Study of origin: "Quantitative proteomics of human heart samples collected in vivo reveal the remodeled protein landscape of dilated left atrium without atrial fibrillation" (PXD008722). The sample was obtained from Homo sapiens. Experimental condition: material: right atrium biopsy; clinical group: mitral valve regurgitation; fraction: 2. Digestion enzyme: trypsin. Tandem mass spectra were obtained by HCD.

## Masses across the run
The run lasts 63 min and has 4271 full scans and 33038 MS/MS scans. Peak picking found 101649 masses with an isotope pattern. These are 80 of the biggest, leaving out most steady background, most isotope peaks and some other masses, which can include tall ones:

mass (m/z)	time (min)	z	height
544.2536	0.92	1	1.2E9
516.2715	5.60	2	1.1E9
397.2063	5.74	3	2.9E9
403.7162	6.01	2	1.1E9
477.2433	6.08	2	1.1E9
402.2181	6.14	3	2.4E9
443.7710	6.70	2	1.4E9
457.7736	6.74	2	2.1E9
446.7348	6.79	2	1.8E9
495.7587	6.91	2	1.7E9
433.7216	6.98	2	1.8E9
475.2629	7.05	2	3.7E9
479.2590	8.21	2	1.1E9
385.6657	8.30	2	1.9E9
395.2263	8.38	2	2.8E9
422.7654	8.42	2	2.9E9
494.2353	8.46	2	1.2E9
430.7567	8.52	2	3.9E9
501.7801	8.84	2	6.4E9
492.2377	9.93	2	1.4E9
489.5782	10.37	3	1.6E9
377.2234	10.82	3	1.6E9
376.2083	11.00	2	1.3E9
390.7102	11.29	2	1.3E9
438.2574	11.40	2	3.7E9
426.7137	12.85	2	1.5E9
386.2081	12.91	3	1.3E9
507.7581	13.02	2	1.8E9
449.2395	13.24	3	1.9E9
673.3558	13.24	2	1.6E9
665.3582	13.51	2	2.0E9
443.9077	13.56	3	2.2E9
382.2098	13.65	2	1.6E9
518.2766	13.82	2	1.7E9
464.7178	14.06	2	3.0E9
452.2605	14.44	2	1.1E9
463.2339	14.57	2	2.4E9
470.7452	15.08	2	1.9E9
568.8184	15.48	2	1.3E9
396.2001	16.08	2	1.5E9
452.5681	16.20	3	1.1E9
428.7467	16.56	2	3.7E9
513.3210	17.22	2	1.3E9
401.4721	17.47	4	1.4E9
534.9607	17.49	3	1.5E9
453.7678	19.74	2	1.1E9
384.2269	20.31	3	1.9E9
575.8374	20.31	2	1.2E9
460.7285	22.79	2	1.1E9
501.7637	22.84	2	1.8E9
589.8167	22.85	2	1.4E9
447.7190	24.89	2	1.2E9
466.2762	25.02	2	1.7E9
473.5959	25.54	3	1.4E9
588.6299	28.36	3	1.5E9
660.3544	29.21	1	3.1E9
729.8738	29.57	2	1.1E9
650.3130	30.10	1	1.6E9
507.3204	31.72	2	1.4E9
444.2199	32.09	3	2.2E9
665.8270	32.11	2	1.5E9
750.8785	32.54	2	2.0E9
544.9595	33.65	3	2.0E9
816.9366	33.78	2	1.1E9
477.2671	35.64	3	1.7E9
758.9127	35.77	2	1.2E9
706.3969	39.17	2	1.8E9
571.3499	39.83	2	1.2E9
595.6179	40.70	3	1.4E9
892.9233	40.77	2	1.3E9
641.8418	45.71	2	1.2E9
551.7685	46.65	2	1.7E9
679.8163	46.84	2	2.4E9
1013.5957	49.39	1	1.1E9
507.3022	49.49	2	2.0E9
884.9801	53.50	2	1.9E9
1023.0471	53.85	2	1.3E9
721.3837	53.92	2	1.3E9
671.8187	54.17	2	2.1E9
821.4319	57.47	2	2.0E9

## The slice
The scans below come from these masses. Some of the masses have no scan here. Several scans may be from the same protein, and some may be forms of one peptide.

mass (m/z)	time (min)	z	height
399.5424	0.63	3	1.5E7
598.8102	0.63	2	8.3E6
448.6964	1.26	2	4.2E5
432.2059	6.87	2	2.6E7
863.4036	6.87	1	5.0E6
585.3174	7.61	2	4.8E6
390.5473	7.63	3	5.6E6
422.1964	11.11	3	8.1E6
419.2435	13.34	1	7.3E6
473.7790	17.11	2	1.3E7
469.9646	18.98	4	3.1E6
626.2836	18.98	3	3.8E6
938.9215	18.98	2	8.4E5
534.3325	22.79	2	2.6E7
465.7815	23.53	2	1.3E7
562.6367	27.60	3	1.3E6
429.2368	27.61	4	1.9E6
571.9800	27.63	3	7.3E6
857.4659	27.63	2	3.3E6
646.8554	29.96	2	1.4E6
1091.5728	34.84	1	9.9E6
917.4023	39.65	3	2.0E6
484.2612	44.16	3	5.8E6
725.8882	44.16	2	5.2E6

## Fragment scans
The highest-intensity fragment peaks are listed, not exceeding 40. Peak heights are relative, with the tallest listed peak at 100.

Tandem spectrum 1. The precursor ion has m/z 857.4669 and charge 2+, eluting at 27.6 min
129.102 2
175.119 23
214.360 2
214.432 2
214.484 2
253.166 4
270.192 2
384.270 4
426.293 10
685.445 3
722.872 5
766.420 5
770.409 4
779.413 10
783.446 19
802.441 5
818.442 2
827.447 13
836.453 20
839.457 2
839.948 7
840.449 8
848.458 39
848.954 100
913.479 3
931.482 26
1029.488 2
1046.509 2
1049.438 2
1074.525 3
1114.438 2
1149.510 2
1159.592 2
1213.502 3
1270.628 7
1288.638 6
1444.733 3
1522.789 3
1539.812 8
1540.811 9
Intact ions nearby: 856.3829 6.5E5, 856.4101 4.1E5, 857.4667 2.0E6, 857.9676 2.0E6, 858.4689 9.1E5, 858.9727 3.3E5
ID: LRRELDESLQVAER (0.99)
From: Clusterin (CLU, P10909)
Peaks accounted for: y1 (175.119), b2-NH3 (253.166), b2 (270.192), b3 (426.293), y12^2 (722.872), b6-NH3 (766.420), b13^2 (770.409), b6 (783.446), y7 (802.441), p-H2O^2 (848.458), p-NH3^2 (848.954), y8-H2O (913.479), y8 (931.482), y9-NH3 (1029.488), y9 (1046.509), y10 (1159.592), y11-H2O (1270.628), y11 (1288.638), y12 (1444.733), b13-NH3 (1522.789), b13 (1539.812), b13 iso1 (1540.811)

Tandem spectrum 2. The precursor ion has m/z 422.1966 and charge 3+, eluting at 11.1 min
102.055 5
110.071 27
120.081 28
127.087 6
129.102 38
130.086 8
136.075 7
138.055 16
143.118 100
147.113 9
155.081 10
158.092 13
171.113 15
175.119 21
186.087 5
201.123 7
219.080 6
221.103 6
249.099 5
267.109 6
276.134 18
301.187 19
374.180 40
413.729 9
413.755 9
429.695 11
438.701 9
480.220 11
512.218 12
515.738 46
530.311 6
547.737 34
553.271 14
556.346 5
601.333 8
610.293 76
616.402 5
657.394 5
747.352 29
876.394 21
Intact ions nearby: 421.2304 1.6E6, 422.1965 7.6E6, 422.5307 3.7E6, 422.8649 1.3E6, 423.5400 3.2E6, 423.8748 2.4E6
ID: GLAM[Oxidation]EHGGSYAR (0.99)
From: Plasmalemma vesicle-associated protein (PLVAP, Q9BX97)
Peaks accounted for: Imm-E (102.055), Imm-H (110.071), Imm-Y (136.075), a2 (143.118), y1-NH3 (158.092), b2 (171.113), y1 (175.119), internal AM[Oxidation] (219.080), internal EH-H2O (249.099), internal EH (267.109), y7^2 (374.180), y8-H2O^2 (429.695), y8^2 (438.701), y9-CH4SO^2 (480.220), y9^2 (512.218), y10-CH4SO^2 (515.738), y10^2 (547.737), y5 (553.271), y6 (610.293), y7 (747.352), y8 (876.394)

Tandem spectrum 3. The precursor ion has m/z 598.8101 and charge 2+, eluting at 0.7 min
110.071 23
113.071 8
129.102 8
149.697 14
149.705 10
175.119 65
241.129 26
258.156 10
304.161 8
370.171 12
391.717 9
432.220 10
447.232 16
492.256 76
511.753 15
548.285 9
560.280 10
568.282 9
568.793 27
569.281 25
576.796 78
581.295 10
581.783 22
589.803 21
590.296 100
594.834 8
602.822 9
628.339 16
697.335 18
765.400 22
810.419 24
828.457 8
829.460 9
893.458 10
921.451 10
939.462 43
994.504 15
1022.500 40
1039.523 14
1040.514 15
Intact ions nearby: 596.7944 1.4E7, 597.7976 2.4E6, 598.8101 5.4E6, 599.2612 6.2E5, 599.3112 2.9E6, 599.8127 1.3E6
ID: TRELQHQER (0.99)
From: Plasmalemma vesicle-associated protein (PLVAP, Q9BX97)
Peaks accounted for: Imm-H (110.071), y1 (175.119), b2-NH3 (241.129), b2 (258.156), y2 (304.161), b3-NH3 (370.171), y3 (432.220), b7^2 (447.232), b8^2 (511.753), y8^2 (548.285), y4 (569.281), p-H2O^2 (589.803), p-NH3^2 (590.296), b5 (628.339), y5 (697.335), b6 (765.400), y6 (810.419), b7 (893.458), y7-H2O (921.451), y7 (939.462), a8 (994.504), b8 (1022.500)

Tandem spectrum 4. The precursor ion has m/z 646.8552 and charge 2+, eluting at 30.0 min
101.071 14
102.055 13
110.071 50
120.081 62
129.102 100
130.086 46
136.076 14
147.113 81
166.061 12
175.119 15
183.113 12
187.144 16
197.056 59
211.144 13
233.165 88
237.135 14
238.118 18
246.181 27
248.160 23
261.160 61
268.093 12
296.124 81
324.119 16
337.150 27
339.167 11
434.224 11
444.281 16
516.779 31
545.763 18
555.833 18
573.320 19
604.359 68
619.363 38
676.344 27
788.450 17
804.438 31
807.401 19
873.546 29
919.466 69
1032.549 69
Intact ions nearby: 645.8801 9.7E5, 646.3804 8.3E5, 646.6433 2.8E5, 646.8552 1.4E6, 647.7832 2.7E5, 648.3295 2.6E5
ID: FLIDKNGC[Carbamidomethyl]VVK (0.99)
From: Phospholipid hydroperoxide glutathione peroxidase GPX4 (GPX4, P36969)
Peaks accounted for: Imm-F (120.081), y1-H2O (129.102), y1-NH3 (130.086), y1 (147.113), a2 (233.165), y2 (246.181), b2 (261.160), y9^2 (516.779), y10^2 (573.320), y6 (676.344), y7 (804.438), y8 (919.466), y9 (1032.549)

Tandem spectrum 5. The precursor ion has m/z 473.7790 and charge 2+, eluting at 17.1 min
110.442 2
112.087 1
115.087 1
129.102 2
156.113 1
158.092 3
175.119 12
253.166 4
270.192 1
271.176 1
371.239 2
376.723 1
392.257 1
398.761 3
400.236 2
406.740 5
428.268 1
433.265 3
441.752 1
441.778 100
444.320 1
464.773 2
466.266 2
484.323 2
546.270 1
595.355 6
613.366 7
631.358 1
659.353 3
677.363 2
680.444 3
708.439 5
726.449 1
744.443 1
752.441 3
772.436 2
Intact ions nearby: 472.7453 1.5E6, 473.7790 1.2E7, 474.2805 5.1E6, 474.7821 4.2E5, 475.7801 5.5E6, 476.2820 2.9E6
ID: LREM[Oxidation]LIR (0.99)
From: Septin-8 (SEPTIN8, Q92599) (or a close relative)
Peaks accounted for: Imm-R-NH3 (112.087), y1-NH3 (158.092), y1 (175.119), b2-NH3 (253.166), b2 (270.192), y2-NH3 (271.176), a3 (371.239), p-CH4SO^2 (441.778), p-H2O^2 (464.773), y4-CH4SO (484.323), b4 (546.270), b5-CH4SO (595.355), y5-CH4SO (613.366), a5 (631.358), b5 (659.353), y5 (677.363), b6-CH4SO (708.439), a6 (744.443), b6 (772.436)

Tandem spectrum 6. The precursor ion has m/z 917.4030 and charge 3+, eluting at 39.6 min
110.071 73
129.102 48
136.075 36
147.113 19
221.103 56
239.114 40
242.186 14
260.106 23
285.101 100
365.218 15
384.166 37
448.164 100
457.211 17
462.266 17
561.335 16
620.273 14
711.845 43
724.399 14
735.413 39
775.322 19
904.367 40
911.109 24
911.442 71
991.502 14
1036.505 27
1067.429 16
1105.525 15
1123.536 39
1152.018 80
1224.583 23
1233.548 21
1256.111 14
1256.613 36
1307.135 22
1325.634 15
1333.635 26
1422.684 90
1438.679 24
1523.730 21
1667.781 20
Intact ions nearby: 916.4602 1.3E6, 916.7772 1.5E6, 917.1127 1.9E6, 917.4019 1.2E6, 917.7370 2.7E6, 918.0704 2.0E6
ID: M[Oxidation]HYPMVEYC[Carbamidomethyl]TPTTSGEDVRDFAK (0.99)
From: Dystrophin (DMD, P11532)
Peaks accounted for: Imm-H (110.071), y1-H2O (129.102), Imm-Y (136.075), y1 (147.113), b2-CH4SO (221.103), b2 (285.101), y3 (365.218), b3-CH4SO (384.166), b3 (448.164), internal PMVE (457.211), internal PMVEY (620.273), y13^2 (711.845), y6 (735.413), b6 (775.322), b7 (904.367), y9 (1036.505), b8 (1067.429), y10-H2O (1105.525), y10 (1123.536), y20^2 (1152.018), y11 (1224.583), y21^2 (1233.548), y12 (1325.634), y13 (1422.684), y14 (1523.730)

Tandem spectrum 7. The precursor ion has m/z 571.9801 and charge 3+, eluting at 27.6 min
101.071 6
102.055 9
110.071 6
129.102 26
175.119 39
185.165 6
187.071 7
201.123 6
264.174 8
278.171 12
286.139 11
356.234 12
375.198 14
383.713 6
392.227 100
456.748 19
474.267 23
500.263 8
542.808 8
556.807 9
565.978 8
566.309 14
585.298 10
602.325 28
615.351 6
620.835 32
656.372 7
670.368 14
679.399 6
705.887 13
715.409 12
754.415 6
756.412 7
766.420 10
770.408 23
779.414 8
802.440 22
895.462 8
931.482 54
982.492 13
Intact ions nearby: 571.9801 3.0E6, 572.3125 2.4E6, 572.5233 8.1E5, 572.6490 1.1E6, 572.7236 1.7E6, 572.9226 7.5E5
The same neutral mass as scan 1, at another charge and at about the same time. The peaks in common include that scan's b13^2, y1, y7 and y8.
ID: LRRELDESLQVAER (0.99)
From: Clusterin (CLU, P10909)
Peaks accounted for: Imm-Q (101.071), Imm-E (102.055), y1 (175.119), internal SL (201.123), b4^2 (278.171), y3 (375.198), b6-NH3^2 (383.713), b6^2 (392.227), b7^2 (456.748), y4 (474.267), b8^2 (500.263), b9^2 (556.807), p-H2O^3 (565.978), p-H2O^3 iso1 (566.309), y5-NH3 (585.298), y5 (602.325), b10^2 (620.835), b11^2 (670.368), b12^2 (705.887), y6 (715.409), b6-NH3 (766.420), b13^2 (770.408), y7 (802.440), b7-NH3 (895.462), y8 (931.482), b8-NH3 (982.492)

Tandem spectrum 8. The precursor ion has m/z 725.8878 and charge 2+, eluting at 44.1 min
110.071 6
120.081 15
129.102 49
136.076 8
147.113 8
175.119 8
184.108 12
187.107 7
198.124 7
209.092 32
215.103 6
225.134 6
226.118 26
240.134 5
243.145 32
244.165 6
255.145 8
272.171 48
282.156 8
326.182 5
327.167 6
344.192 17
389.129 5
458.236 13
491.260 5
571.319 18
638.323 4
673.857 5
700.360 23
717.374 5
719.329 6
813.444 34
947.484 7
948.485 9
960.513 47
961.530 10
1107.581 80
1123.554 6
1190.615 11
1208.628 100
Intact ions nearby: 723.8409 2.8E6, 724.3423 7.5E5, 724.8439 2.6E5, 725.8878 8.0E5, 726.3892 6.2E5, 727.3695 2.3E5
ID: NKTFFLEIGEPR (0.99)
From: Sodium/calcium exchanger 1 (SLC8A1, P32418)
Peaks accounted for: Imm-F (120.081), y1 (175.119), b2-H2O (225.134), b2-NH3 (226.118), b2 (243.145), y2-NH3 (255.145), y2 (272.171), b3-H2O (326.182), b3-NH3 (327.167), b3 (344.192), y4 (458.236), b4 (491.260), y5 (571.319), b5 (638.323), y6 (700.360), p-NH3^2 (717.374), y7 (813.444), y8 (960.513), y9 (1107.581), y10-H2O (1190.615), y10 (1208.628)

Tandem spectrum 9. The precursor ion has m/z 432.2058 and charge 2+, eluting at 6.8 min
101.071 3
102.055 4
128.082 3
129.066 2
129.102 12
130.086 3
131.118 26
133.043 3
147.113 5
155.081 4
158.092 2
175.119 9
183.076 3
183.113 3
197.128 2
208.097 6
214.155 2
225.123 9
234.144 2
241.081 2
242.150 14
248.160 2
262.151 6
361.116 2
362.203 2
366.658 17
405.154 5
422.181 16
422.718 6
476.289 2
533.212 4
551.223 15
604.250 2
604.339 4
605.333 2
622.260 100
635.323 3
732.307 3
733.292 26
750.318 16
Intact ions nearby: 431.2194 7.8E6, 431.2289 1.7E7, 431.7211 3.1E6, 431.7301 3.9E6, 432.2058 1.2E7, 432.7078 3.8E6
ID: LQAEC[Carbamidomethyl]SR (0.99)
From: Plasmalemma vesicle-associated protein (PLVAP, Q9BX97)
Peaks accounted for: Imm-Q (101.071), Imm-E (102.055), Imm-C(cam) (133.043), y1-NH3 (158.092), y1 (175.119), a2 (214.155), b2-NH3 (225.123), b2 (242.150), y2 (262.151), internal AEC[Carbamidomethyl] (361.116), y6-H2O^2 (366.658), y3-NH3 (405.154), y3 (422.181), y4-H2O (533.212), y4 (551.223), y5-H2O (604.250), y5 (622.260), y6-H2O (732.307), y6-NH3 (733.292), y6 (750.318)

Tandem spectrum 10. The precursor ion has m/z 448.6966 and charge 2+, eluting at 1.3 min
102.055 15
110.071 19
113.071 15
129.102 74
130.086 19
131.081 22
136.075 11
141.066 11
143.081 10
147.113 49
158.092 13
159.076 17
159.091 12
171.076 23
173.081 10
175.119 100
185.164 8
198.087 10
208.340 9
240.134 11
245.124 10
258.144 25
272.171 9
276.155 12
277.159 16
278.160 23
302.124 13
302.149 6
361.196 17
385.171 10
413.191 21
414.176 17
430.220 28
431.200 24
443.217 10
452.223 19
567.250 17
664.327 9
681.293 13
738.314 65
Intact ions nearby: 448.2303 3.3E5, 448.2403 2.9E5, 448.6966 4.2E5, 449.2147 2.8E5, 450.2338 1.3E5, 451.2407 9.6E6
ID: GTGNDNYR (0.99)
From: NEDD8 ultimate buster 1 (NUB1, Q9Y5A7)
Peaks accounted for: a2 (131.081), Imm-Y (136.075), b2-H2O (141.066), y1-NH3 (158.092), b2 (159.076), y1 (175.119), b3-H2O (198.087), y3 (452.223), y4 (567.250), y5 (681.293), y6 (738.314)

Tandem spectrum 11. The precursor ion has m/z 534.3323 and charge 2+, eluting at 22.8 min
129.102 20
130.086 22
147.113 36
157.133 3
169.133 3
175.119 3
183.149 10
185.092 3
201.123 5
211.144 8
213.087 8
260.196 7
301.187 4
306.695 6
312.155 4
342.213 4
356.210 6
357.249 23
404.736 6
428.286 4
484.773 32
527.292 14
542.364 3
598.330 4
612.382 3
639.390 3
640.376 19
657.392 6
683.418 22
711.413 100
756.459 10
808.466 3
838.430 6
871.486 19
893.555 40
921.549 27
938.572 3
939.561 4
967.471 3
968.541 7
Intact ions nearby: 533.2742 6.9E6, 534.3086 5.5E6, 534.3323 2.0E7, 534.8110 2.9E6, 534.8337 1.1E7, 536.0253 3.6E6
ID: ALRGEIAPLK (0.99)
From: Dystrophin (DMD, P11532)
Peaks accounted for: y1-H2O (129.102), y1-NH3 (130.086), y1 (147.113), a2 (157.133), internal PL-CO (183.149), internal PL (211.144), y2 (260.196), b7^2 (356.210), y3 (357.249), b8^2 (404.736), y4 (428.286), b5 (527.292), a6 (612.382), b6 (640.376), a7 (683.418), b7 (711.413), b8 (808.466), a9 (893.555), b9 (921.549)
Likely interfering peptide: VPDVDIKGPK (2+), giving y3 (301.187), b3 (312.155), y5 (542.364), y6 (657.392), y7 (756.459), y8 (871.486), y9 (968.541)

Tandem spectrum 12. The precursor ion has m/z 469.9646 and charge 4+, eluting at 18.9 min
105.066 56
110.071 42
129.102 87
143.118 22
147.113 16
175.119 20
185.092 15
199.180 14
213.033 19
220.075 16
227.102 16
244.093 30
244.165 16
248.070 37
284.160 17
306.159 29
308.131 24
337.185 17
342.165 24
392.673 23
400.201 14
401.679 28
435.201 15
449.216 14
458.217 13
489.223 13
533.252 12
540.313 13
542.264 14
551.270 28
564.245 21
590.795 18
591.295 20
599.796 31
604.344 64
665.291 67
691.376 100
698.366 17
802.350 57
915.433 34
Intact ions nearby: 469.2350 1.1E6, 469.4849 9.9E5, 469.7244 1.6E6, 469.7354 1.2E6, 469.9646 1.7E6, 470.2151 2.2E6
ID: M[Oxidation]C[Carbamidomethyl]KQDPSVLHTEEMR (0.99)
From: Hsc70-interacting protein (ST13, P50502) (or a close relative)
Peaks accounted for: Imm-H (110.071), y1 (175.119), internal PS (185.092), internal QD (244.093), internal PSV (284.160), y2 (306.159), y6-H2O^2 (392.673), y10^3 (400.201), y6^2 (401.679), y3 (435.201), y7-H2O^2 (449.216), y7^2 (458.217), y9-H2O^2 (542.264), y9^2 (551.270), y4 (564.245), y10-H2O^2 (590.795), y10-H2O^2 iso1 (591.295), y10^2 (599.796), y5 (665.291), y6 (802.350), y7 (915.433)

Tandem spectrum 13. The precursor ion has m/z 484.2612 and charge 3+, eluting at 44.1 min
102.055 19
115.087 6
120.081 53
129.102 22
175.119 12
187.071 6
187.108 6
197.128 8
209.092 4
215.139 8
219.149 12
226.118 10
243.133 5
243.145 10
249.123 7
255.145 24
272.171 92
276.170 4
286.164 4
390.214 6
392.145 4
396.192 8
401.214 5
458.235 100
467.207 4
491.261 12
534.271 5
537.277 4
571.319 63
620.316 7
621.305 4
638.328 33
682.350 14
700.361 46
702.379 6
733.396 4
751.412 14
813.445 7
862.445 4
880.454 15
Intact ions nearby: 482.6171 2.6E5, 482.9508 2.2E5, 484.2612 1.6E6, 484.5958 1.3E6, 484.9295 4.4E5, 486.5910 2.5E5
Same neutral mass as scan 8, at another charge and at about the same time. Recurring here: that scan's b4, b5, y1, y2, y4, y5, y6 and y7.
ID: NKTFFLEIGEPR (0.98)
From: Sodium/calcium exchanger 1 (SLC8A1, P32418)
Peaks accounted for: Imm-E (102.055), Imm-F (120.081), y1 (175.119), internal GE (187.071), internal LE-CO (215.139), b2-NH3 (226.118), internal LE (243.133), b2 (243.145), internal TF (249.123), y2-NH3 (255.145), y2 (272.171), y5^2 (286.164), internal TFF (396.192), y3 (401.214), y4 (458.235), b4 (491.261), y5 (571.319), b5-H2O (620.316), b5-NH3 (621.305), b5 (638.328), y6-H2O (682.350), y6 (700.361), b6-H2O (733.396), b6 (751.412), y7 (813.445), b7-H2O (862.445), b7 (880.454)

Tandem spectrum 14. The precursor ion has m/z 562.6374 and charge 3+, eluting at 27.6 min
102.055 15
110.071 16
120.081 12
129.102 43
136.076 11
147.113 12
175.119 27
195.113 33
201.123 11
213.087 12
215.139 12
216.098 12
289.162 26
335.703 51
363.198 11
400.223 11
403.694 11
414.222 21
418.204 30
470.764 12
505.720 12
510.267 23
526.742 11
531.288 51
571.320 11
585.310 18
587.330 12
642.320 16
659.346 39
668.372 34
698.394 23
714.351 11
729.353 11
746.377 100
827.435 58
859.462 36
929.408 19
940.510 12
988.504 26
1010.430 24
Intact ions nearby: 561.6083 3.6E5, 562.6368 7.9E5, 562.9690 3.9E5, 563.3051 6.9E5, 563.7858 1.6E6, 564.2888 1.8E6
ID: KRDNALELSQLENR (0.99)
From: Angiopoietin-related protein 2 (ANGPTL2, Q9UKU9)
Peaks accounted for: Imm-E (102.055), y1 (175.119), internal LS (201.123), internal SQ (216.098), y2 (289.162), b7^2 (414.222), y3 (418.204), b8^2 (470.764), y4 (531.288), b5 (585.310), y5-NH3 (642.320), y5 (659.346), b6 (698.394), y6-NH3 (729.353), y6 (746.377), b7 (827.435), y7 (859.462), y8 (988.504)

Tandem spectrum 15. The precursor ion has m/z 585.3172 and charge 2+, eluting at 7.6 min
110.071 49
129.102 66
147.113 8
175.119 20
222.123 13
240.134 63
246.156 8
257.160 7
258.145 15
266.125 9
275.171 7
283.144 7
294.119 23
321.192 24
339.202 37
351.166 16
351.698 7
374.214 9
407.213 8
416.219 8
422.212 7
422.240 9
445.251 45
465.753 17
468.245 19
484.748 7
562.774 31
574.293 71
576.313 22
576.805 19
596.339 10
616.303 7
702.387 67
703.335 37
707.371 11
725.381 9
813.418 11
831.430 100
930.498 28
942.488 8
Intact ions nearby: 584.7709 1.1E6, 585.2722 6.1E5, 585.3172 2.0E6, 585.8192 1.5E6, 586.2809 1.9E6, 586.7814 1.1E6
ID: [Gln->pyro-Glu]-QKVEKEAQAR (0.99)
From: Plasmalemma vesicle-associated protein (PLVAP, Q9BX97)
Peaks accounted for: y1 (175.119), b2-H2O (222.123), b2 (240.134), y2 (246.156), internal EK (258.145), b3-H2O (321.192), b3 (339.202), y6^2 (351.698), y3 (374.214), y7-H2O^2 (407.213), y7^2 (416.219), y4 (445.251), y8^2 (465.753), b4 (468.245), y5 (574.293), p-H2O^2 (576.313), p-NH3^2 (576.805), b5 (596.339), y6 (702.387), b6-H2O (707.371), b6 (725.381), y7-H2O (813.418), y7 (831.430), y8 (930.498)

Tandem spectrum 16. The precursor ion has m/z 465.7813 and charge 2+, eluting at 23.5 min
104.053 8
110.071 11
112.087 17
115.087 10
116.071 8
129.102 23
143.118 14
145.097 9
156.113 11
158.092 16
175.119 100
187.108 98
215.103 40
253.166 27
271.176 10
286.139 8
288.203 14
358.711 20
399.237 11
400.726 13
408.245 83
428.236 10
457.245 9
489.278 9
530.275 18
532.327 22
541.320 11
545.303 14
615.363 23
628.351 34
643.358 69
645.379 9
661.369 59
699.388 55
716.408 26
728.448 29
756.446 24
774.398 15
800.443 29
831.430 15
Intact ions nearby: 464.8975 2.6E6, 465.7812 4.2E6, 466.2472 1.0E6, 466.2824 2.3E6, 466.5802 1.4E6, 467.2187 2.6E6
Against scan 5, the neutral mass is about 16.00 Da lighter. The peaks in common include scan 5's y1. Shifted by that mass: scan 5's b4 to 530.275, b5 to 643.358, b6 to 756.446, y5 to 661.369.
ID: LREMLIR (0.99)
From: Septin-8 (SEPTIN8, Q92599) (or a close relative)
Peaks accounted for: Imm-M (104.053), Imm-R-NH3 (112.087), y1-NH3 (158.092), y1 (175.119), b2-NH3 (253.166), y2-NH3 (271.176), y2 (288.203), b3 (399.237), y6-NH3^2 (400.726), b4 (530.275), y4 (532.327), a5 (615.363), b5 (643.358), y5 (661.369), a6 (728.448), b6 (756.446), y6-NH3 (800.443)

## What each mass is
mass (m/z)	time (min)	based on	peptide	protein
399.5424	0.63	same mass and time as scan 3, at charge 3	TRELQHQER	PLVAP
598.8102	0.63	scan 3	TRELQHQER	PLVAP
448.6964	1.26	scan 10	GTGNDNYR	NUB1
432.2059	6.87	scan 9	LQAEC[Carbamidomethyl]SR	PLVAP
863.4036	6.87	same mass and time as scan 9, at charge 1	LQAEC[Carbamidomethyl]SR	PLVAP
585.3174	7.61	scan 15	[Gln->pyro-Glu]-QKVEKEAQAR	PLVAP
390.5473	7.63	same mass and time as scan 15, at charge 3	[Gln->pyro-Glu]-QKVEKEAQAR	PLVAP
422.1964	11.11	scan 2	GLAM[Oxidation]EHGGSYAR	PLVAP
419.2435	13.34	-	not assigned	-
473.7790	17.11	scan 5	LREM[Oxidation]LIR	SEPTIN8 (or a close relative)
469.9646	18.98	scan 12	M[Oxidation]C[Carbamidomethyl]KQDPSVLHTEEMR	ST13 (or a close relative)
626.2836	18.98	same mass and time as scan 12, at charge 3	M[Oxidation]C[Carbamidomethyl]KQDPSVLHTEEMR	ST13 (or a close relative)
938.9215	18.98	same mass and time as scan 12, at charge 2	M[Oxidation]C[Carbamidomethyl]KQDPSVLHTEEMR	ST13 (or a close relative)
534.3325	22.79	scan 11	ALRGEIAPLK	DMD
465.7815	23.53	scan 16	LREMLIR	SEPTIN8 (or a close relative)
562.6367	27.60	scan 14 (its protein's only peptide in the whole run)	KRDNALELSQLENR	ANGPTL2 (rests on one peptide)
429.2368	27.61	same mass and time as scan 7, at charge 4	LRRELDESLQVAER	CLU
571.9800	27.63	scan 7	LRRELDESLQVAER	CLU
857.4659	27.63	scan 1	LRRELDESLQVAER	CLU
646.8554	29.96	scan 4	FLIDKNGC[Carbamidomethyl]VVK	GPX4
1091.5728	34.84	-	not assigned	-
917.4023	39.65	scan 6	M[Oxidation]HYPMVEYC[Carbamidomethyl]TPTTSGEDVRDFAK	DMD
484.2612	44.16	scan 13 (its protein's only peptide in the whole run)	NKTFFLEIGEPR	SLC8A1 (rests on one peptide)
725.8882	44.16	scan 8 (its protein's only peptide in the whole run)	NKTFFLEIGEPR	SLC8A1 (rests on one peptide)

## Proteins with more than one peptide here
- Scans 2, 3, 9 and 15: 4 peptides of Plasmalemma vesicle-associated protein (PLVAP, Q9BX97). These scans cover residues 2-13, 203-211, 323-332 and 336-342 of its 442 residues.
- Scans 6 and 11: 2 peptides of Dystrophin (DMD, P11532). These scans cover residues 2980-2989 and 3352-3374 of its 3685 residues.